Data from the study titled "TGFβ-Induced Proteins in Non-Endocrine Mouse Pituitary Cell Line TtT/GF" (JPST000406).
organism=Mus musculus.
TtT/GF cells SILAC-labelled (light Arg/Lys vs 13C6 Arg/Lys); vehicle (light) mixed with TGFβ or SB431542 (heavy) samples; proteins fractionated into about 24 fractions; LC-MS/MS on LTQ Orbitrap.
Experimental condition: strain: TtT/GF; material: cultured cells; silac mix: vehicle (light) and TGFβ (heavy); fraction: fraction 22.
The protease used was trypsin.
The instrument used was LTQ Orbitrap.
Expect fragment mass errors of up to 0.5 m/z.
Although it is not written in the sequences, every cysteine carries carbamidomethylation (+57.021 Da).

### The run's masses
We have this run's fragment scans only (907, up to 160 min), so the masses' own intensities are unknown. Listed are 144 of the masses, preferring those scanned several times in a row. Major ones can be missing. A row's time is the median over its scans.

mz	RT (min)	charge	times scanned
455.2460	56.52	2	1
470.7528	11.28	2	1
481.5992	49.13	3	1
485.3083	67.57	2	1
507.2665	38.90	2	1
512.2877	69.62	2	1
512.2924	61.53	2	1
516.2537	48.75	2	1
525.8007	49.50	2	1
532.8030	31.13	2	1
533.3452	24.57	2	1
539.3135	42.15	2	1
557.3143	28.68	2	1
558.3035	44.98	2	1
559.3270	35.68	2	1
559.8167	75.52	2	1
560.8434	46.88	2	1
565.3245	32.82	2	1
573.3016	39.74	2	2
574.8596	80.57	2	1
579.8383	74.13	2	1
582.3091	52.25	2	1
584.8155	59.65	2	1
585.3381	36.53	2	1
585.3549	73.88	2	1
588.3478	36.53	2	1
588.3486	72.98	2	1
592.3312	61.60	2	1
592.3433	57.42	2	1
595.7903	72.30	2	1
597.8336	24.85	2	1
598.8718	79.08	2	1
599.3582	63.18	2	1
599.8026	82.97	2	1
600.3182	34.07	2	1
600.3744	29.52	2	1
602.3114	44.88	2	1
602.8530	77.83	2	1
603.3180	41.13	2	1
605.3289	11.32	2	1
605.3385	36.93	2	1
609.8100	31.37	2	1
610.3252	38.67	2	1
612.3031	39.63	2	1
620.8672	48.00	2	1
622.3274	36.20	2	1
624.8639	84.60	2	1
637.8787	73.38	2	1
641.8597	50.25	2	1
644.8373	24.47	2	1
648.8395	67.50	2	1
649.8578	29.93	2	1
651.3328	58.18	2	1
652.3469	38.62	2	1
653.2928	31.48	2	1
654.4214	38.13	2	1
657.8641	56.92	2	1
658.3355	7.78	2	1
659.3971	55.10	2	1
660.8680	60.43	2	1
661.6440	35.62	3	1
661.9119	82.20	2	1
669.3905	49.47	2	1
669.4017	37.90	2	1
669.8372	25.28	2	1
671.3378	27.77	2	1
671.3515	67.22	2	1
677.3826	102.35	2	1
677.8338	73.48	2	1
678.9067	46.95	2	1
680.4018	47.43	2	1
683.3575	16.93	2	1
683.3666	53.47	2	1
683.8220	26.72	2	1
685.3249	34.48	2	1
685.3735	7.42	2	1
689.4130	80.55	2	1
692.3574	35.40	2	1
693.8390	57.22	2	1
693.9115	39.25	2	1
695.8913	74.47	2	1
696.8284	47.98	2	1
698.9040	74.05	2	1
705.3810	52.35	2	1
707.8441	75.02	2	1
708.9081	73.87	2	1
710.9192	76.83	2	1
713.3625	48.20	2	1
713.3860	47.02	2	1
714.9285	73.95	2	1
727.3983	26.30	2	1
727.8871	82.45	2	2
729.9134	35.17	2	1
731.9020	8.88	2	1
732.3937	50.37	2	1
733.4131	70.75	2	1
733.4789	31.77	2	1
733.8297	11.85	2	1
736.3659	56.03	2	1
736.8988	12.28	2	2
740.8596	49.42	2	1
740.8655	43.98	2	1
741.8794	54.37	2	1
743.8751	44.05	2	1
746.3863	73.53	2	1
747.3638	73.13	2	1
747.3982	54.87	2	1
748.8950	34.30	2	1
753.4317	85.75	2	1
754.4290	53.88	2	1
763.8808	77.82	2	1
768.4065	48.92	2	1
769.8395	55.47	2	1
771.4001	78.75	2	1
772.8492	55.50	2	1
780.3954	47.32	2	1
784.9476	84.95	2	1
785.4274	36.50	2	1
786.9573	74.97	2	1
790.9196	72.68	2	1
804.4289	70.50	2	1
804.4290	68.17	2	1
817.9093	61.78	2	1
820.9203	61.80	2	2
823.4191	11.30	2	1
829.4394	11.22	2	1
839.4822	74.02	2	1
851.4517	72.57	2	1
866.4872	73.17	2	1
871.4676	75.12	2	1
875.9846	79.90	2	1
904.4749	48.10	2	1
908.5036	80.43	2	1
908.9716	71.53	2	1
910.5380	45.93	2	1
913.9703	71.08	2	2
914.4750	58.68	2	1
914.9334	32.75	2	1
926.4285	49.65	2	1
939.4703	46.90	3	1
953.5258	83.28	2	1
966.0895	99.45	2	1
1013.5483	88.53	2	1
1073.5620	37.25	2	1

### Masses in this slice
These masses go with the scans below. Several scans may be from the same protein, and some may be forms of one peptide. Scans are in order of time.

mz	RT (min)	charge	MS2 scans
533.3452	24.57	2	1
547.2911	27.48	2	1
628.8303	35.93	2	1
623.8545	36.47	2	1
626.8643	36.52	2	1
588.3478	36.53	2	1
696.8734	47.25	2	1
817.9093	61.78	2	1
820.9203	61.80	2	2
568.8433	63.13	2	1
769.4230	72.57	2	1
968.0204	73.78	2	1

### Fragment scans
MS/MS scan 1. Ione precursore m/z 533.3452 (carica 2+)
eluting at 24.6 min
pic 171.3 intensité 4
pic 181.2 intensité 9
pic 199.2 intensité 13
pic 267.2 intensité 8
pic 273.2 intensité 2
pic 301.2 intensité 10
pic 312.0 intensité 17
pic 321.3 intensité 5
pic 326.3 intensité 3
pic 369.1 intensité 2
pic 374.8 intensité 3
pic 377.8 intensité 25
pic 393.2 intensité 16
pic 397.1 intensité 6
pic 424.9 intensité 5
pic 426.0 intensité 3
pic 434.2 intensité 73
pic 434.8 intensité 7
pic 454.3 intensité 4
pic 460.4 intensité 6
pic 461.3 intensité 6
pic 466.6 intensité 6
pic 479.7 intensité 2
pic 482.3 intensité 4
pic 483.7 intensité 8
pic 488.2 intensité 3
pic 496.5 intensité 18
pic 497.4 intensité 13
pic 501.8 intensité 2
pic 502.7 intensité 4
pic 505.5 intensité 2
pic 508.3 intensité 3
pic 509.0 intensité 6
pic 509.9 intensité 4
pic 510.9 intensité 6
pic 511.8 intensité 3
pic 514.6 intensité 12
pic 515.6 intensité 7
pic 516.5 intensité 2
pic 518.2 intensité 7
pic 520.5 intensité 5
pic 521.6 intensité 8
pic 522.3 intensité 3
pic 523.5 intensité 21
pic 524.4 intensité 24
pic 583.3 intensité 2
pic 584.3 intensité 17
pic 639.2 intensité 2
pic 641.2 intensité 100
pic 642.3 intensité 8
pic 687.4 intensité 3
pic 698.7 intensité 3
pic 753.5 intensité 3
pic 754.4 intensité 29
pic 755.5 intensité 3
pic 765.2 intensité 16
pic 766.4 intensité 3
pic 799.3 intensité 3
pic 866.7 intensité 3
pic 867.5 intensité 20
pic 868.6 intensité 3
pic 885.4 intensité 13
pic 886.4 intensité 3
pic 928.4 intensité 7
Fragment matches: y6 = 641.2, y8^2+ = 434.2, y7 = 754.4, y7^2+ = 377.8, precursor-H2O^2+ = 524.4, y8 = 867.5, y5 = 584.3, b3 = 312.0, y3 = 393.2, b2 = 199.2, b9 = 885.4, y1 = 181.2, y9^2+ = 483.7, y6 isotope = 642.3, b5 = 482.3, b8-NH3 = 753.5, y7 isotope = 755.5, b9 isotope = 886.4
Best candidate: VVLIGGK(+6)PDR(+6), 99%

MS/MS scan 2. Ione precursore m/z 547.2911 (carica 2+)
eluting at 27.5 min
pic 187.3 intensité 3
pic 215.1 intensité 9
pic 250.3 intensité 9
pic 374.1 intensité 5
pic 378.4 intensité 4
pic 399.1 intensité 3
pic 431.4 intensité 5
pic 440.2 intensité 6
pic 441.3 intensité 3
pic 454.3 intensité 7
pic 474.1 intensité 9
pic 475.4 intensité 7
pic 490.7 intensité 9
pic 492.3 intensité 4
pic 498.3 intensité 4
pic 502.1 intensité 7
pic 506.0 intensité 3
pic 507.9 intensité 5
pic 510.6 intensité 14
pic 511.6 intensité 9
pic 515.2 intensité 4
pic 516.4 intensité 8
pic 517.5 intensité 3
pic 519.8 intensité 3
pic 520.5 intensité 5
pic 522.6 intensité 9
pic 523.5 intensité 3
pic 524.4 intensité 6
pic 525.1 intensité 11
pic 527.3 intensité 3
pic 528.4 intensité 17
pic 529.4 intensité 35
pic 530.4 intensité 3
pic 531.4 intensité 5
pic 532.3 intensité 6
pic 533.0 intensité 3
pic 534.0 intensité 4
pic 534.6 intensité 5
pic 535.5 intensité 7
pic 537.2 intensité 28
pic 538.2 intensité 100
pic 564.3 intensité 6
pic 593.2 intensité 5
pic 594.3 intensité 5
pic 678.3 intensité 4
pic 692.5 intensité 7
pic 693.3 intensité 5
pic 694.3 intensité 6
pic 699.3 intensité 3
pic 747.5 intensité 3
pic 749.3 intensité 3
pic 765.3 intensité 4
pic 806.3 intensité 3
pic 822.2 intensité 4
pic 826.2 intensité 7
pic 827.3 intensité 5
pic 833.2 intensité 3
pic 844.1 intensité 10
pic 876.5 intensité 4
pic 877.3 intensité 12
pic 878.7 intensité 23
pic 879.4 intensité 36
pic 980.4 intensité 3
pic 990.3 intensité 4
Fragment matches: precursor-H2O^2+ = 538.2, y8 = 879.4, b8 = 844.1, y2 = 250.3, y9^2+ = 490.7, b2 = 215.1, y4 = 564.3, y5 = 678.3, y3 = 378.4, y6 = 765.3, b7-NH3 = 699.3, y9 = 980.4
Best candidate: LTGGSNWQPK(+6), 99%

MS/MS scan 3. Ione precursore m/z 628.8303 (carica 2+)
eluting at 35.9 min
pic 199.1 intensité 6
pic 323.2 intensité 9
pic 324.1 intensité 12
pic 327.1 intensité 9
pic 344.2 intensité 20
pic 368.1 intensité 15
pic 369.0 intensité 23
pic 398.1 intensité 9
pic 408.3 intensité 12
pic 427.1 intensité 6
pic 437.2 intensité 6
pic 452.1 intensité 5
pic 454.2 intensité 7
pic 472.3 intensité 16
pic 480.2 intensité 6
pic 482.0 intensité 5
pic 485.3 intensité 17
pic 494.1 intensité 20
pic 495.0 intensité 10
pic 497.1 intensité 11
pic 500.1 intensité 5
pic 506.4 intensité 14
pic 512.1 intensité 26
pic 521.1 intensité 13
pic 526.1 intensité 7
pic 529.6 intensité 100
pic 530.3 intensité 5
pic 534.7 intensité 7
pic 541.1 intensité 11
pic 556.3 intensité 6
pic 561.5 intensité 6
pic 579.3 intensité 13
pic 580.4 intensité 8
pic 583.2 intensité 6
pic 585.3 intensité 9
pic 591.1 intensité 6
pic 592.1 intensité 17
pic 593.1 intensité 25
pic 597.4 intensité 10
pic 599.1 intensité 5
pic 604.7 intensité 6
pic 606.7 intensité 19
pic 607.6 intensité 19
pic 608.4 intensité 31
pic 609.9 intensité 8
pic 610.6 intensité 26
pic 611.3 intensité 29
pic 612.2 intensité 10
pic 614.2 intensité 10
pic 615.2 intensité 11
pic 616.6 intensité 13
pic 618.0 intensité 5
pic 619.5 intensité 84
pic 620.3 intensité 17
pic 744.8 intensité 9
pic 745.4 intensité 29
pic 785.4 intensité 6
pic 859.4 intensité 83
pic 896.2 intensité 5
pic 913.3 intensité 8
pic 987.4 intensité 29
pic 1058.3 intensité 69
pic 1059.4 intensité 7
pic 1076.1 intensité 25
Fragment matches: y8^2+ = 529.6, precursor-H2O^2+ = 619.5, y6 = 859.4, y8 = 1058.3, b6-NH3 = 608.4, y5 = 745.4, y7 = 987.4, b5 = 512.1, b5-H2O or y7^2+ = 494.1, y2 = 344.2, y3 = 472.3, y9^2+ = 579.3, y4-NH3 = 615.2, y4-H2O = 614.2, b4 = 398.1, y2-NH3 = 327.1, b8 = 913.3, y3-H2O = 454.2, b2 = 199.1, b7 = 785.4
Best candidate: VVAQNICQYR(+6), 99%

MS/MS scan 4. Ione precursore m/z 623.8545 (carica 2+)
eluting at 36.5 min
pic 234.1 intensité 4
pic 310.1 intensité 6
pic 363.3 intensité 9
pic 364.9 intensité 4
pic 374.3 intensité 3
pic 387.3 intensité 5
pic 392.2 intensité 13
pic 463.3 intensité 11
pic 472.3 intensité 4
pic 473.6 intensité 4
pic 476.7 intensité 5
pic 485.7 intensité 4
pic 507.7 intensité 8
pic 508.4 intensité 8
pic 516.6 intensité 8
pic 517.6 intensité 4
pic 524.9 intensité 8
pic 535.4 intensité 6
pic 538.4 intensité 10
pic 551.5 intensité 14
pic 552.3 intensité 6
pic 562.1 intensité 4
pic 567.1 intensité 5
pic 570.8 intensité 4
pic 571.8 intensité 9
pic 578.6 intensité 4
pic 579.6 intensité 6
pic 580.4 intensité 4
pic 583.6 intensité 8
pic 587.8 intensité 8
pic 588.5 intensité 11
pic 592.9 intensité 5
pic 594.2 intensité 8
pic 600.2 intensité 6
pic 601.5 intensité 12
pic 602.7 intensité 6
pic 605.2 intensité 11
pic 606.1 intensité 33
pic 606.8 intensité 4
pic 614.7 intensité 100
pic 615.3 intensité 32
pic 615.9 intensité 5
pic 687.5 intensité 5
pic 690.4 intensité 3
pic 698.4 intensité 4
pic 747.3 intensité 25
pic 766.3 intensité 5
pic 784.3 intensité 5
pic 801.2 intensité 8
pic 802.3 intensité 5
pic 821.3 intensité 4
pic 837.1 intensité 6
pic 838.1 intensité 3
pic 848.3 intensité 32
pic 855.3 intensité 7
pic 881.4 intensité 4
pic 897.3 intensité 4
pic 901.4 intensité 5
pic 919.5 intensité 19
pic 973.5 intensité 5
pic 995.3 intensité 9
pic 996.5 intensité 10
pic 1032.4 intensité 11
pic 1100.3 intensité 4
Fragment matches: precursor-H2O^2+ = 614.7, y9 = 848.3, y8 = 747.3, y10 = 919.5, y4 = 392.2, y5 = 463.3, y11 = 1032.4, b11-NH3 = 996.5, b11-H2O = 995.3, y11^2+ = 516.6, b9 = 855.3, b3-H2O = 310.1, y10-H2O = 901.4, b8 = 784.3, b8-H2O = 766.3, a5 = 472.3, y2 = 234.1, y7 = 690.4
Best candidate: ITIATGQVAGTSK, 99%

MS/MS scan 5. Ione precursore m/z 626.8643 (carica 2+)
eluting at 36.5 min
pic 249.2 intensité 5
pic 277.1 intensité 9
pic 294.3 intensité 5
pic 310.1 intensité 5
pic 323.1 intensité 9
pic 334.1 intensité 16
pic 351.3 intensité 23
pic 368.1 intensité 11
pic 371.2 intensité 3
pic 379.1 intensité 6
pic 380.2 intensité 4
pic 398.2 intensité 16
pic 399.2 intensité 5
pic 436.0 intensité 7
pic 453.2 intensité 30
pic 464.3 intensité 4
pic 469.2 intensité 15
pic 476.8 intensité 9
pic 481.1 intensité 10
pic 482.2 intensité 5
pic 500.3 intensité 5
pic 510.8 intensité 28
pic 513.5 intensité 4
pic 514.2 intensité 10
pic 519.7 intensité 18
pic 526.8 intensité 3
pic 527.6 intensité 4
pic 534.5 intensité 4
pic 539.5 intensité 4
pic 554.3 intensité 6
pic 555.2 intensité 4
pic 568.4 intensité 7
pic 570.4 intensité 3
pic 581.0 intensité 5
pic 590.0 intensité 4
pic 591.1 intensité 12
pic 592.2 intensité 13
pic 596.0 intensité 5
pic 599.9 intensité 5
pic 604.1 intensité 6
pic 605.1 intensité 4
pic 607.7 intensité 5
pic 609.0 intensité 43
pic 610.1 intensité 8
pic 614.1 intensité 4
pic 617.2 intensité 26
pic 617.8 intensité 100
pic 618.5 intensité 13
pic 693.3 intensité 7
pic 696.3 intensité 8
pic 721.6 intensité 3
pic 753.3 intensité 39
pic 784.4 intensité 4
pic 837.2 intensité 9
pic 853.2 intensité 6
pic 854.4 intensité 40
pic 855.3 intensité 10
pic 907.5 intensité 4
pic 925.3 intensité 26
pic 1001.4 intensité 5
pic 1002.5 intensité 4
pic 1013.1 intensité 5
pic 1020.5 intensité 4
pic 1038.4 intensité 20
Against scan 4, this peptide measures about 6.02 Da heavier. Shared peaks include scan 4's b8. Moved by the same mass: scan 4's y4 to 398.2, y5 to 469.2, y7 to 696.3, y8 to 753.3, y9 to 854.4.
Fragment matches: precursor-H2O^2+ = 617.8, y9 = 854.4, y8 = 753.3, y11-H2O^2+ = 510.8, y10 = 925.3, y11 = 1038.4, y11^2+ = 519.7, y4 = 398.2, y5 = 469.2, y8-H2O^2+ = 368.1, y3-H2O = 323.1, y7 = 696.3, b3-H2O = 310.1, b5 = 500.3, b8 = 784.4, y11-H2O = 1020.5, a4 = 371.2
Best candidate: ITIATGQVAGTSK(+6), 99%

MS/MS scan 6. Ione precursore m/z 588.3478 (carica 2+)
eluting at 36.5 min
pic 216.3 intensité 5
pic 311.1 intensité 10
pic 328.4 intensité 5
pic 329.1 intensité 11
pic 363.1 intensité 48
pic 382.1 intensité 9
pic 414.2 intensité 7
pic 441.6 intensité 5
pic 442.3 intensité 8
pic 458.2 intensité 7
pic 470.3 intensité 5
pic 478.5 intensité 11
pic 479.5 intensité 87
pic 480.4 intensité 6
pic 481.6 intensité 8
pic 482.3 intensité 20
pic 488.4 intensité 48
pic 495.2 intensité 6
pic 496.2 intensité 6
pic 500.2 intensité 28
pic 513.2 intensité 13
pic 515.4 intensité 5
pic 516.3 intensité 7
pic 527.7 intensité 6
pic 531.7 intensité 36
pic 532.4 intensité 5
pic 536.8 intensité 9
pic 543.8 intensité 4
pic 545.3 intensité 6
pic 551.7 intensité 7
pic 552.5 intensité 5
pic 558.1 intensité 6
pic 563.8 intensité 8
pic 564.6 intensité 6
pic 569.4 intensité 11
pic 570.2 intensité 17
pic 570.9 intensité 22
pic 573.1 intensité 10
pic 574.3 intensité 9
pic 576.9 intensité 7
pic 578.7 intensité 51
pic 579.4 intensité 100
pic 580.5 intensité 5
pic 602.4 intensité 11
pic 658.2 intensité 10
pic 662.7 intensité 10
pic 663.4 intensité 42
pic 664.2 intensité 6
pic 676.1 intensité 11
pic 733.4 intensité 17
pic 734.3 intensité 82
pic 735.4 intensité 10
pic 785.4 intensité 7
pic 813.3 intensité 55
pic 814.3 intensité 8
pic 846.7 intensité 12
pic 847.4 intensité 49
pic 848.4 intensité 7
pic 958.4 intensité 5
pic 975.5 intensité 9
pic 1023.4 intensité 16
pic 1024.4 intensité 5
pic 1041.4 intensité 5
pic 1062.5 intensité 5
Fragment matches: precursor-H2O^2+ = 579.4, y6 = 734.3, b7 = 813.3, y7 = 847.4, y8^2+ = 488.4, y3 = 363.1, y5 = 663.4, y9^2+ = 531.7, y4 = 500.2, y4-H2O = 482.3, b9 = 1023.4, b5 = 513.2, b3 = 329.1, b6 = 676.1, b3-H2O = 311.1, y6 isotope = 735.4, b6-H2O = 658.2, y8 = 975.5, b4 = 442.3, b7 isotope = 814.3, a7 = 785.4, a4 = 414.2, y7 isotope = 848.4, b5-NH3 = 496.2, b5-H2O = 495.2, y5 isotope = 664.2, y9 = 1062.5, y8-NH3 = 958.4, b9 isotope = 1024.4
Best candidate: LSQLAYHPLK(+6), 99%

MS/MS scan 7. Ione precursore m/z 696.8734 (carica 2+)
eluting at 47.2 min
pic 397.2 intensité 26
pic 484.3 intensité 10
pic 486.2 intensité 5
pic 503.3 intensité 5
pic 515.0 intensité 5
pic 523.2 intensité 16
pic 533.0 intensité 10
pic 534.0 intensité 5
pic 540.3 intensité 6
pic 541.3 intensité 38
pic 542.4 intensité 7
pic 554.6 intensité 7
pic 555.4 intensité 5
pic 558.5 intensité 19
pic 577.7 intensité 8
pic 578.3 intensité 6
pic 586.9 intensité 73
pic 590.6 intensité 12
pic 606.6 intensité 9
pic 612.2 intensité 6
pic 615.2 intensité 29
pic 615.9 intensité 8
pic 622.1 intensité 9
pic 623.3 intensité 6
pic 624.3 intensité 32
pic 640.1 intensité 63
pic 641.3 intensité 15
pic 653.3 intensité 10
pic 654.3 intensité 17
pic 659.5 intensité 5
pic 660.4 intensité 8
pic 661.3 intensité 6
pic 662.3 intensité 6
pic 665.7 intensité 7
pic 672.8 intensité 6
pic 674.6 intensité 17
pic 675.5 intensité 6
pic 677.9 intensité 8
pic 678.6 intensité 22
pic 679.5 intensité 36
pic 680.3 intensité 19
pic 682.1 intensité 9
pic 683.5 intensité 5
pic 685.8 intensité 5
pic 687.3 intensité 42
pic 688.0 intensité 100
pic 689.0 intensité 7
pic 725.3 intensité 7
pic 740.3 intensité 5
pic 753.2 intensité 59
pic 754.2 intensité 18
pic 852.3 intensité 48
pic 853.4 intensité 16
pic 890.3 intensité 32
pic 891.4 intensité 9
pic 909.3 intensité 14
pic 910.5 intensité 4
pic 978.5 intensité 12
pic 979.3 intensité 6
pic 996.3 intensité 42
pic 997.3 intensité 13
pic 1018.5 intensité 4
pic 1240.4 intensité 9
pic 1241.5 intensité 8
Fragment matches: precursor-H2O^2+ = 688.0, y11^2+ = 586.9, y6 or b6 = 640.1, y7 or b7 = 753.2, b8 = 852.3, b10 = 996.3, y5 = 541.3, y8 = 890.3, y12^2+ = 615.2, y3 = 397.2, y10^2+ = 558.5, y5-H2O = 523.2, b8 isotope = 853.4, b9 = 909.3, b10 isotope = 997.3, b10-H2O = 978.5, y4 = 484.3, b12 = 1240.4, b6-H2O = 622.1, b12 isotope = 1241.5, a7 = 725.3, y5 isotope = 542.4, b5-NH3 = 486.2, b5 = 503.3, y9 = 1018.5, b9 isotope = 910.5
Best candidate: YGGPQHIVGSPFK(+6), 99%

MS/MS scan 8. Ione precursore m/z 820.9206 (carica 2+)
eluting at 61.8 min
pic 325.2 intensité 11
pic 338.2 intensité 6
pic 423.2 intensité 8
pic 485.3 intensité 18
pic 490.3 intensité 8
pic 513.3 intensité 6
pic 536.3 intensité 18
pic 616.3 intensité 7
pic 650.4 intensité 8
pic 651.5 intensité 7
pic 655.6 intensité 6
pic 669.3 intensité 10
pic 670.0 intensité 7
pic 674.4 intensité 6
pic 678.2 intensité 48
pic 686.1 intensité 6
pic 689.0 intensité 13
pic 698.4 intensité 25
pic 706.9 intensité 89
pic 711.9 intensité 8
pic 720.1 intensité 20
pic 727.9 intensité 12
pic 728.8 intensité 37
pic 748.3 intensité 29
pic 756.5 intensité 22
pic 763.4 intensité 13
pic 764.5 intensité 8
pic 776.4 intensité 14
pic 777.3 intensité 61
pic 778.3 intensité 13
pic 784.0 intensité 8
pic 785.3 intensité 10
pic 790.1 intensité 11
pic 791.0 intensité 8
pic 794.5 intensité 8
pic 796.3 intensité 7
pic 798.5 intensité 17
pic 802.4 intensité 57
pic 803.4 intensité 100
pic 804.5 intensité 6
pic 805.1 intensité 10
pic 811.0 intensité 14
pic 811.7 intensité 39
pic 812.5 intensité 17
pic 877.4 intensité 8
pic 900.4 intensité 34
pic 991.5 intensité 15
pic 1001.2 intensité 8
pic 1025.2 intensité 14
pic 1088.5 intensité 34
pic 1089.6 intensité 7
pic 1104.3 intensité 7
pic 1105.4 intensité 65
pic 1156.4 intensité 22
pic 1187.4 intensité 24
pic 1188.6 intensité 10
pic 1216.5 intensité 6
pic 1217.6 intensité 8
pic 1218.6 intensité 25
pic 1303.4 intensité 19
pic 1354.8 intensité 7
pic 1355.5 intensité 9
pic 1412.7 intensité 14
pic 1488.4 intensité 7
Fragment matches: y9 = 1105.4, y11^2+ = 678.2, precursor-H2O^2+ = 811.7, y12^2+ = 728.8, y10 = 1218.6, b10 = 1156.4, b11 = 1303.4, b5 = 536.3, y4 = 485.3, y8 = 991.5, y13-H2O^2+ = 776.4, b9 = 1025.2, y6 = 763.4, y13^2+ = 785.3, y11 = 1355.5, b4 = 423.2, y6 isotope = 764.5, b6 = 650.4, y7 = 877.4, y5 = 616.3, b13 = 1488.4, b9^2+ = 513.3, y3 = 338.2
Best candidate: AITHLNNNFMFGQK(+6), 99%

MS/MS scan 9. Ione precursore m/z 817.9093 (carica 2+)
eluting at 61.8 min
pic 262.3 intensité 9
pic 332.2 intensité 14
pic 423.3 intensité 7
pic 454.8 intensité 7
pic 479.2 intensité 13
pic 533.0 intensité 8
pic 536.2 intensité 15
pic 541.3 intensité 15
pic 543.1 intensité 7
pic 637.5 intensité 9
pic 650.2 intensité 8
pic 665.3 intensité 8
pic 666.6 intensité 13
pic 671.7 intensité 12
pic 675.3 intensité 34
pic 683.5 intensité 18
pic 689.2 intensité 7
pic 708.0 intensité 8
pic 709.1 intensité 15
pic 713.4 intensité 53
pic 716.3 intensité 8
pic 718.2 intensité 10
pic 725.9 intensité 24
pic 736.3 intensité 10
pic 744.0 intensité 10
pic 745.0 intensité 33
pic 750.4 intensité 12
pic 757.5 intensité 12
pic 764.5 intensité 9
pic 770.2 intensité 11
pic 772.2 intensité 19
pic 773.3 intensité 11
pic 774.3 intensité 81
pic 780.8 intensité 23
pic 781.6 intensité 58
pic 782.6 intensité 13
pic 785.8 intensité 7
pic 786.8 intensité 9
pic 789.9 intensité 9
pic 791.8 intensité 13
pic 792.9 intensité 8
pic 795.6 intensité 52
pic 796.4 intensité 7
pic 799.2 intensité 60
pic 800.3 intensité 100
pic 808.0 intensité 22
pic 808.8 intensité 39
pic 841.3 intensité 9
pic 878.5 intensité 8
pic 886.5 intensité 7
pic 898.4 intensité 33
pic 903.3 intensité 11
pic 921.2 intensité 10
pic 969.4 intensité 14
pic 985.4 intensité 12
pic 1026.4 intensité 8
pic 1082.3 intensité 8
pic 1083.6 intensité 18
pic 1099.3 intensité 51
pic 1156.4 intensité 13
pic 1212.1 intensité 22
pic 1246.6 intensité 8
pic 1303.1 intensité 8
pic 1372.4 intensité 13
Against scan 8, this peptide measures about 6.02 Da lighter. Shared peaks include scan 8's b4, b5, b6 and b10. Moved by the same mass: scan 8's y3 to 332.2, y4 to 479.2, y6 to 757.5, y8 to 985.4, y9 to 1099.3.
Fragment matches: y9 = 1099.3, precursor-H2O^2+ = 808.8, y11^2+ = 675.3, b13^2+ = 745.0, y12^2+ = 725.9, b5 = 536.2, y3 = 332.2, y4 = 479.2, b10 = 1156.4, y8 = 985.4, y6 = 757.5, b7 = 764.5, b8 = 878.5, b6 = 650.2, y9-NH3 = 1082.3, b4 = 423.3
Best candidate: AITHLNNNFMFGQK, 99%

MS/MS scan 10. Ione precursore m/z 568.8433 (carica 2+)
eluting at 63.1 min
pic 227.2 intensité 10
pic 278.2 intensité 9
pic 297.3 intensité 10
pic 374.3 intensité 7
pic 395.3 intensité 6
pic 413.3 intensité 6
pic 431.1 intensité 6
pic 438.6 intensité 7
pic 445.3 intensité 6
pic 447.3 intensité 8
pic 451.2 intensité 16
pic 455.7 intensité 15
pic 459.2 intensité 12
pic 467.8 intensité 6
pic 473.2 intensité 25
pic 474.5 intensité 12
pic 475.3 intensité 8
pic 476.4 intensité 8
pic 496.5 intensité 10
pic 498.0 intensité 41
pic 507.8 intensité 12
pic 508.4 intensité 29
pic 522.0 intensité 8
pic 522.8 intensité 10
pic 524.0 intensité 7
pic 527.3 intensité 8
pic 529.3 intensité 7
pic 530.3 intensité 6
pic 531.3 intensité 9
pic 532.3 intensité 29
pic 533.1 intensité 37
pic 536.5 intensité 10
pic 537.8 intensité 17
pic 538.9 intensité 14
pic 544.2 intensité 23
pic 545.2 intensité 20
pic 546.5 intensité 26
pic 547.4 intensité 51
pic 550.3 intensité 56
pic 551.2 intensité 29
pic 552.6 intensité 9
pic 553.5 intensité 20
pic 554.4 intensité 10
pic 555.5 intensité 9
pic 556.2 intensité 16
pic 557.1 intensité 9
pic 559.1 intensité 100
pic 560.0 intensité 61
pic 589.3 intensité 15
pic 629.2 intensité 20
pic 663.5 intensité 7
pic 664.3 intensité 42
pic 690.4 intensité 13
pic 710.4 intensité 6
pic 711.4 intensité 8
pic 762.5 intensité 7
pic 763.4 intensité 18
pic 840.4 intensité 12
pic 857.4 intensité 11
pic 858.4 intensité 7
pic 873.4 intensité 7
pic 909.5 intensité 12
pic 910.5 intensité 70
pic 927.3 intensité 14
Fragment matches: y10 = 910.5, y8 = 664.3, b4 = 473.2, b6 = 629.2, y9 = 763.4, y5 = 451.2, y10^2+ = 455.7, b10 = 927.3, b10-H2O = 909.5, b9 = 840.4, b2 = 227.2, y3 = 297.3, b3 = 374.3, a4 = 445.3
Best candidate: IIFVVGGPGSGK(+6), 99%

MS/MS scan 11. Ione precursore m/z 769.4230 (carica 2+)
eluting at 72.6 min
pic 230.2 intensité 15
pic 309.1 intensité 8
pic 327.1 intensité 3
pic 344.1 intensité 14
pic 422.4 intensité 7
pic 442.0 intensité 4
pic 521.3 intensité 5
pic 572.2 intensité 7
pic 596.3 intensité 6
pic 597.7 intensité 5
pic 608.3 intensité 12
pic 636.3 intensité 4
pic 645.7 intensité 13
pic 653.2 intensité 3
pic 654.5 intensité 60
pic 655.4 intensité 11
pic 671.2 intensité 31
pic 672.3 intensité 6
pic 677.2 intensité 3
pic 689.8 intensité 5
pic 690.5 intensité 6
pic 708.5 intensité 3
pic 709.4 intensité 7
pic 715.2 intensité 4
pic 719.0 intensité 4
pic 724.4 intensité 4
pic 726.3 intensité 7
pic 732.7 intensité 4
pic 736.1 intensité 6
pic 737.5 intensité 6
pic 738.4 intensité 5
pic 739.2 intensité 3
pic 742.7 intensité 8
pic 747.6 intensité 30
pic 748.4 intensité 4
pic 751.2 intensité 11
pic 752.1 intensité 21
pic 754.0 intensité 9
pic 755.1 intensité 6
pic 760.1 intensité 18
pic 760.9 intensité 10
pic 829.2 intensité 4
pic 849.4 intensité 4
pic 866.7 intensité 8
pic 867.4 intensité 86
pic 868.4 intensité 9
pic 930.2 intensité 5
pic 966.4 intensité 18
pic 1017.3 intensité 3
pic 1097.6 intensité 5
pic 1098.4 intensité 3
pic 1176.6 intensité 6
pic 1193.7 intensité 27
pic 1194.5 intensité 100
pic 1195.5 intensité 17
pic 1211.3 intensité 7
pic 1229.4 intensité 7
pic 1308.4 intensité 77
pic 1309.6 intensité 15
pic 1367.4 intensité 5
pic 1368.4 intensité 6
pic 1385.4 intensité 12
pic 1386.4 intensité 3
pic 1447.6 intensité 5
Fragment matches: y12 = 1194.5, y9 = 867.4, y13 = 1308.4, y13^2+ = 654.5, b6 = 671.2, precursor-H2O^2+ = 760.1, y10 = 966.4, y12 isotope = 1195.5, y13 isotope = 1309.6, b3 = 344.1, y13-H2O^2+ = 645.7, y6 = 608.3, y9 isotope = 868.4, y3 = 309.1, b12 = 1229.4, y7 = 709.4, b5 = 572.2, b6 isotope = 672.3, y12-H2O = 1176.6, y5 = 521.3, y12^2+ = 597.7, b9 = 930.2, y11 = 1097.6, y14^2+ = 719.0, y9-H2O = 849.4, b8 = 829.2, b6-H2O = 653.2, b3-NH3 = 327.1, b10 = 1017.3
Best candidate: TQNPMVTGTSVLGVK(+6), 99%

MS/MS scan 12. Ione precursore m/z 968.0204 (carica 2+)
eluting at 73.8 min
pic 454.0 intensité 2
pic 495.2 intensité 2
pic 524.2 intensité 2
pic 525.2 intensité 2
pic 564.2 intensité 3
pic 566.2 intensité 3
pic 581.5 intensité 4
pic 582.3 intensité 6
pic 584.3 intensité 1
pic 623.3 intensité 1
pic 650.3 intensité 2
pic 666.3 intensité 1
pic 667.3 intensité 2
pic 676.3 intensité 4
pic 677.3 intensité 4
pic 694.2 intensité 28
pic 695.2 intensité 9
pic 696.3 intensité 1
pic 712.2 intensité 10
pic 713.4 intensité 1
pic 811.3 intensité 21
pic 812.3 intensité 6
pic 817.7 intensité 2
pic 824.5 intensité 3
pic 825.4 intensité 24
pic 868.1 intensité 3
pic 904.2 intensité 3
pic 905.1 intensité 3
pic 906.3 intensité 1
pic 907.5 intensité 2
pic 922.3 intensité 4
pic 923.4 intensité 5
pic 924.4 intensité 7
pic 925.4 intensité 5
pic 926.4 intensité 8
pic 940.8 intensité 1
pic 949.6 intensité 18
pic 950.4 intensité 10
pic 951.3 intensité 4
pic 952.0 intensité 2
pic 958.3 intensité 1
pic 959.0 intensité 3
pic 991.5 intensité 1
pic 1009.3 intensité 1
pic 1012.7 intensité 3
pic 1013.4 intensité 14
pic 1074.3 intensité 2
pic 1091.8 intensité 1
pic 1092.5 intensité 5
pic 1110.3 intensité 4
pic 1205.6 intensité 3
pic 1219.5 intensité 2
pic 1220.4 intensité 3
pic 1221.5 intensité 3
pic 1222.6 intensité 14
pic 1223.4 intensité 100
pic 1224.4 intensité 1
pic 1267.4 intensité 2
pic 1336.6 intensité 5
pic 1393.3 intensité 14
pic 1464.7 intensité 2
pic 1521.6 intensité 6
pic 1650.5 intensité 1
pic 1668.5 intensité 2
Fragment matches: y11 = 1223.4, b8-H2O = 694.2, y7 = 825.4, y9 = 1013.4, y13 = 1393.3, b8 = 712.2, y8 = 926.4, b7-NH3 = 582.3, y15 = 1521.6, b12-H2O = 1092.5, y12 = 1336.6, b12 = 1110.3, b10 = 922.3, y11-H2O = 1205.6, precursor-H2O^2+ = 959.0, y14 = 1464.7, y16^2+ = 817.7, b6-H2O = 524.2, b17 = 1668.5, b5-NH3 = 454.0, y11 isotope = 1224.4
Best candidate: QATLGAGLPISTPCTTVNK(+6), 99%

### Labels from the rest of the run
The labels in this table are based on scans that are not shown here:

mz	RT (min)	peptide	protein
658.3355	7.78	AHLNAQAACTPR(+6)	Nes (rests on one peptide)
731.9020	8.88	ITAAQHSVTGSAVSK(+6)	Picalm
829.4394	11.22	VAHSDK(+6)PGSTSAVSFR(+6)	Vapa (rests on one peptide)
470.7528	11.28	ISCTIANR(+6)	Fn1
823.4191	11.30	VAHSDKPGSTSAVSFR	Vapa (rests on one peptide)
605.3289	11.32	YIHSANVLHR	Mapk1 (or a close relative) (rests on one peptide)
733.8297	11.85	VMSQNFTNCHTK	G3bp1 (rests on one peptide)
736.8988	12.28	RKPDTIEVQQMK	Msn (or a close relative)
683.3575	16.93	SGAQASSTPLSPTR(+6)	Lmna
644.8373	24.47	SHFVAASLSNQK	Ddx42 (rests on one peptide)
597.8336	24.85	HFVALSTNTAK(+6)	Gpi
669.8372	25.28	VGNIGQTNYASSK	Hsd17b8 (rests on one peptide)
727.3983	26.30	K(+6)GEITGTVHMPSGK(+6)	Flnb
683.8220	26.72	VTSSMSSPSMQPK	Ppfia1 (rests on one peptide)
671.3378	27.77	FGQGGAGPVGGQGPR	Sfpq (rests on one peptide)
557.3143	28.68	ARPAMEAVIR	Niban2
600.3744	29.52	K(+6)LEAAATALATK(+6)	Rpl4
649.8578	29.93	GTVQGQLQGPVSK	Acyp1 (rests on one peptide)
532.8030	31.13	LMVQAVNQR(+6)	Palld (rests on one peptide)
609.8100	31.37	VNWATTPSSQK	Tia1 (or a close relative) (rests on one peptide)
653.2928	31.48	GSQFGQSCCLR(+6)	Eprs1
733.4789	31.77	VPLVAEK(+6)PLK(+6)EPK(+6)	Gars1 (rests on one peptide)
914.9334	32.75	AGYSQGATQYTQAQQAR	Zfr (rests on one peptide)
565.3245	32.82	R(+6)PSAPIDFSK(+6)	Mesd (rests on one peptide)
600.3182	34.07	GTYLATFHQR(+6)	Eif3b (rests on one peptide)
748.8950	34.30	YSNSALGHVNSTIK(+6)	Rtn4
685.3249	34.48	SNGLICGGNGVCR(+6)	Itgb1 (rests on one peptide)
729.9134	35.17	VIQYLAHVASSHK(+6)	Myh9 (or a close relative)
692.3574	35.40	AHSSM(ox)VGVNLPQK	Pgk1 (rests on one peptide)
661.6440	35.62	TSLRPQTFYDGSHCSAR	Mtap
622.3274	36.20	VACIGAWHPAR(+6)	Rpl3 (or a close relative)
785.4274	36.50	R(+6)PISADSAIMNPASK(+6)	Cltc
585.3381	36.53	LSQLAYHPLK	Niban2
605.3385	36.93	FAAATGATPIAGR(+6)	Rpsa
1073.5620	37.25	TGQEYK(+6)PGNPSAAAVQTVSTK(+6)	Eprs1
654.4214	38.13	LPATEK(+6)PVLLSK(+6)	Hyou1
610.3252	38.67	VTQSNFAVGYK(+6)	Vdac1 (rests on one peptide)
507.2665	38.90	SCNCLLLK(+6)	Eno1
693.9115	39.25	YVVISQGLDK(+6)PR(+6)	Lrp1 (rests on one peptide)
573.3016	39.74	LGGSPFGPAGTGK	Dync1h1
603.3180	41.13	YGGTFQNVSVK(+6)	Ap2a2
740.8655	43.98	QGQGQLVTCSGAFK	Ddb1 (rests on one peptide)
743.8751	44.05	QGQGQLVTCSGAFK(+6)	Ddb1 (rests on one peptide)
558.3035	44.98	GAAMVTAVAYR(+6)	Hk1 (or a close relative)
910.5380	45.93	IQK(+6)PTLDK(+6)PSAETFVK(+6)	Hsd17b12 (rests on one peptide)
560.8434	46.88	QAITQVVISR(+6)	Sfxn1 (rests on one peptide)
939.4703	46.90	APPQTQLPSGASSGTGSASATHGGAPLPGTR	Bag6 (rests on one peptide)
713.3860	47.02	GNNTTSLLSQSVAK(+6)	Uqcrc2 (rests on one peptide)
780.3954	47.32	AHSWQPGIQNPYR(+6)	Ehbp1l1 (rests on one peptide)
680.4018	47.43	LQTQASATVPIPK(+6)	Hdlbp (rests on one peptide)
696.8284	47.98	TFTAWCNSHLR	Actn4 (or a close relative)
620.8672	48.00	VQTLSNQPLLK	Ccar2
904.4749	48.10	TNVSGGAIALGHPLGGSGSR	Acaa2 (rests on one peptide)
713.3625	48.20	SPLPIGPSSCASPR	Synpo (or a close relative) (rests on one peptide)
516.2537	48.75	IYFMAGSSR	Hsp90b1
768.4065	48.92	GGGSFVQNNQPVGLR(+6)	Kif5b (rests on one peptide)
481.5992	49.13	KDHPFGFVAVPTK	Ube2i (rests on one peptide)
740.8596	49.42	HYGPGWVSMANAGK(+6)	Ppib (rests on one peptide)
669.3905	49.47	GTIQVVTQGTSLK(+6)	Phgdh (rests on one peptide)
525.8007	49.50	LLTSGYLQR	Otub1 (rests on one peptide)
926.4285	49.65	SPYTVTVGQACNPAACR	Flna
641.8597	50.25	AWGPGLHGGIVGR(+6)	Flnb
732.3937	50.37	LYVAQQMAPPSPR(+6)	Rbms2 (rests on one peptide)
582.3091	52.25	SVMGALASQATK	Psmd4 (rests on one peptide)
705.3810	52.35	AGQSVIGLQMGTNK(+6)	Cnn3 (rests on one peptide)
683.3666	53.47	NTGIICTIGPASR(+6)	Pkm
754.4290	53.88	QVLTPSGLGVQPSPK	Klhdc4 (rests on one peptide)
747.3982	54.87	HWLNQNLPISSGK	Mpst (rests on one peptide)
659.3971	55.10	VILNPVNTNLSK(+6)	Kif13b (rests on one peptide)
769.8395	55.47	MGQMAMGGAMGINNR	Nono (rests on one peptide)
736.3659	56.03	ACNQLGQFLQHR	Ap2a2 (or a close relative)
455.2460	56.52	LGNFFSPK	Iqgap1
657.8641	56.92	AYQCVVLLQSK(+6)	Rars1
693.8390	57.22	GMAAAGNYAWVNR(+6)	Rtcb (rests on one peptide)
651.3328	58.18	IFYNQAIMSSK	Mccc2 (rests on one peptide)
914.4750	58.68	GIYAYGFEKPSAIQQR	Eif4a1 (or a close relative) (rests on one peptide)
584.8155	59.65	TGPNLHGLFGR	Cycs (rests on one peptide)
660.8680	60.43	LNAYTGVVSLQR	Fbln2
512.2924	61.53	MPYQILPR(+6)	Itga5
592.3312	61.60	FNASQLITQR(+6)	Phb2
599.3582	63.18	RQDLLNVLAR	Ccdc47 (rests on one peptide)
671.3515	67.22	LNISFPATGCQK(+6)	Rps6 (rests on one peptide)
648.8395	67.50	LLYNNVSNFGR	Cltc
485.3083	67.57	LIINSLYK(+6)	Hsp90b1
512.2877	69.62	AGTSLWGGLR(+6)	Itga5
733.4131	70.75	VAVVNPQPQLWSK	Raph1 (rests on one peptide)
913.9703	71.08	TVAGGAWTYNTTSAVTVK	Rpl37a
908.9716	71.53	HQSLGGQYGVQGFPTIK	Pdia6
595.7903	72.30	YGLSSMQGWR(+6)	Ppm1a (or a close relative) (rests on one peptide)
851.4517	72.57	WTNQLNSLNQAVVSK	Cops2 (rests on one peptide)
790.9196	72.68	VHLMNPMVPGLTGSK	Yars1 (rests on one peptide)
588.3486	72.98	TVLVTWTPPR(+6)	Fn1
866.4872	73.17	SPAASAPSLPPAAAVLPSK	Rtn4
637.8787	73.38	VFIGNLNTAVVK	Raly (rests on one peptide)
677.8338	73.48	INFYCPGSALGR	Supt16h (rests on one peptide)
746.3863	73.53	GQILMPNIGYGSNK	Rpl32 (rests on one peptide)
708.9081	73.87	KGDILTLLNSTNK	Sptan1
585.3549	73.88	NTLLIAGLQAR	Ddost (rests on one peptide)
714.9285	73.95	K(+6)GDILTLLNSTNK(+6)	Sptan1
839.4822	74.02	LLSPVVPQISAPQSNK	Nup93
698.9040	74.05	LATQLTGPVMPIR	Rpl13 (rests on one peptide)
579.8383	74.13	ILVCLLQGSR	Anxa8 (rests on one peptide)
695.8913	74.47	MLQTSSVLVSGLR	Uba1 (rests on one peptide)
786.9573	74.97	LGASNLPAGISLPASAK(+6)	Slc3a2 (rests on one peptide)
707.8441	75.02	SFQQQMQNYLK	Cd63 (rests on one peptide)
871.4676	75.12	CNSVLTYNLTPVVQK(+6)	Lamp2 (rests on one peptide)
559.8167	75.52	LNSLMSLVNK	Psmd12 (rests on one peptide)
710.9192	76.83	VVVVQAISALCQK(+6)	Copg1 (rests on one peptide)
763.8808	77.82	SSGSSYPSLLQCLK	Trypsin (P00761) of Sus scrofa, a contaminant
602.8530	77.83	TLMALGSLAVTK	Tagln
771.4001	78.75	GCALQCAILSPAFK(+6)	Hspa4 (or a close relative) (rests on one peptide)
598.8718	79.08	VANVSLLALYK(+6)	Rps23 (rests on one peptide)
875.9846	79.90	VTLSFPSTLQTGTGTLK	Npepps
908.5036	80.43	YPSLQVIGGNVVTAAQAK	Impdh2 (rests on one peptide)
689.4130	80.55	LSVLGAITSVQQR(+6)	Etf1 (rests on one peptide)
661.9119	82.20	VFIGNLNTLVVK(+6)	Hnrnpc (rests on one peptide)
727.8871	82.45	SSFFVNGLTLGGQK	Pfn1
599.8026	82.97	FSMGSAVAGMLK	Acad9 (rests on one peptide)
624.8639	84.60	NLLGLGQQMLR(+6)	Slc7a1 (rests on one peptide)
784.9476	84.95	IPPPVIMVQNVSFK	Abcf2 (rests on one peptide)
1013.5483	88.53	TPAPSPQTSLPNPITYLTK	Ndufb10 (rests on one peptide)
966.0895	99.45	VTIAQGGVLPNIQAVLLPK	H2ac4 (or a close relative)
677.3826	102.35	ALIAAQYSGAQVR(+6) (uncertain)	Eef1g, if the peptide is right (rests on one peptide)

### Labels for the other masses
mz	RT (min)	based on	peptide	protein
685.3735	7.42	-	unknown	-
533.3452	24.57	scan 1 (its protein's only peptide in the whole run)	VVLIGGK(+6)PDR(+6)	Hnrnpk (rests on one peptide)
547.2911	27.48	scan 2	LTGGSNWQPK(+6)	Picalm
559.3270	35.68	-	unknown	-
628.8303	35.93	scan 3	VVAQNICQYR(+6)	Ccar2
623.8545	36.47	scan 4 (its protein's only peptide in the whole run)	ITIATGQVAGTSK	Eml1 (rests on one peptide)
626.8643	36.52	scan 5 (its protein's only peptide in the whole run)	ITIATGQVAGTSK(+6)	Eml1 (rests on one peptide)
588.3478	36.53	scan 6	LSQLAYHPLK(+6)	Niban2
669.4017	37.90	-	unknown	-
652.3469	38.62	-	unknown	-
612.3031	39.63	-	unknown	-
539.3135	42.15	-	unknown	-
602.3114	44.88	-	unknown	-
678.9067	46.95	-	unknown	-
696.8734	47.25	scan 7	YGGPQHIVGSPFK(+6)	Flnc
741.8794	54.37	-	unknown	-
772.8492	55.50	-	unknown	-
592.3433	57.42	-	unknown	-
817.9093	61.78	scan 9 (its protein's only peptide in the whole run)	AITHLNNNFMFGQK	Hnrnpl (rests on one peptide)
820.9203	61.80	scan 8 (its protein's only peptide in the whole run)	AITHLNNNFMFGQK(+6)	Hnrnpl (rests on one peptide)
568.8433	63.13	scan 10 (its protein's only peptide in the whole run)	IIFVVGGPGSGK(+6)	Ak1 (rests on one peptide)
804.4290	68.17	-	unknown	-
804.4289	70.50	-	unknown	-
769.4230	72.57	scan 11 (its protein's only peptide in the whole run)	TQNPMVTGTSVLGVK(+6)	Psmb4 (rests on one peptide)
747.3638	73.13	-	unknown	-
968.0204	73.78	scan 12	QATLGAGLPISTPCTTVNK(+6)	Acat1
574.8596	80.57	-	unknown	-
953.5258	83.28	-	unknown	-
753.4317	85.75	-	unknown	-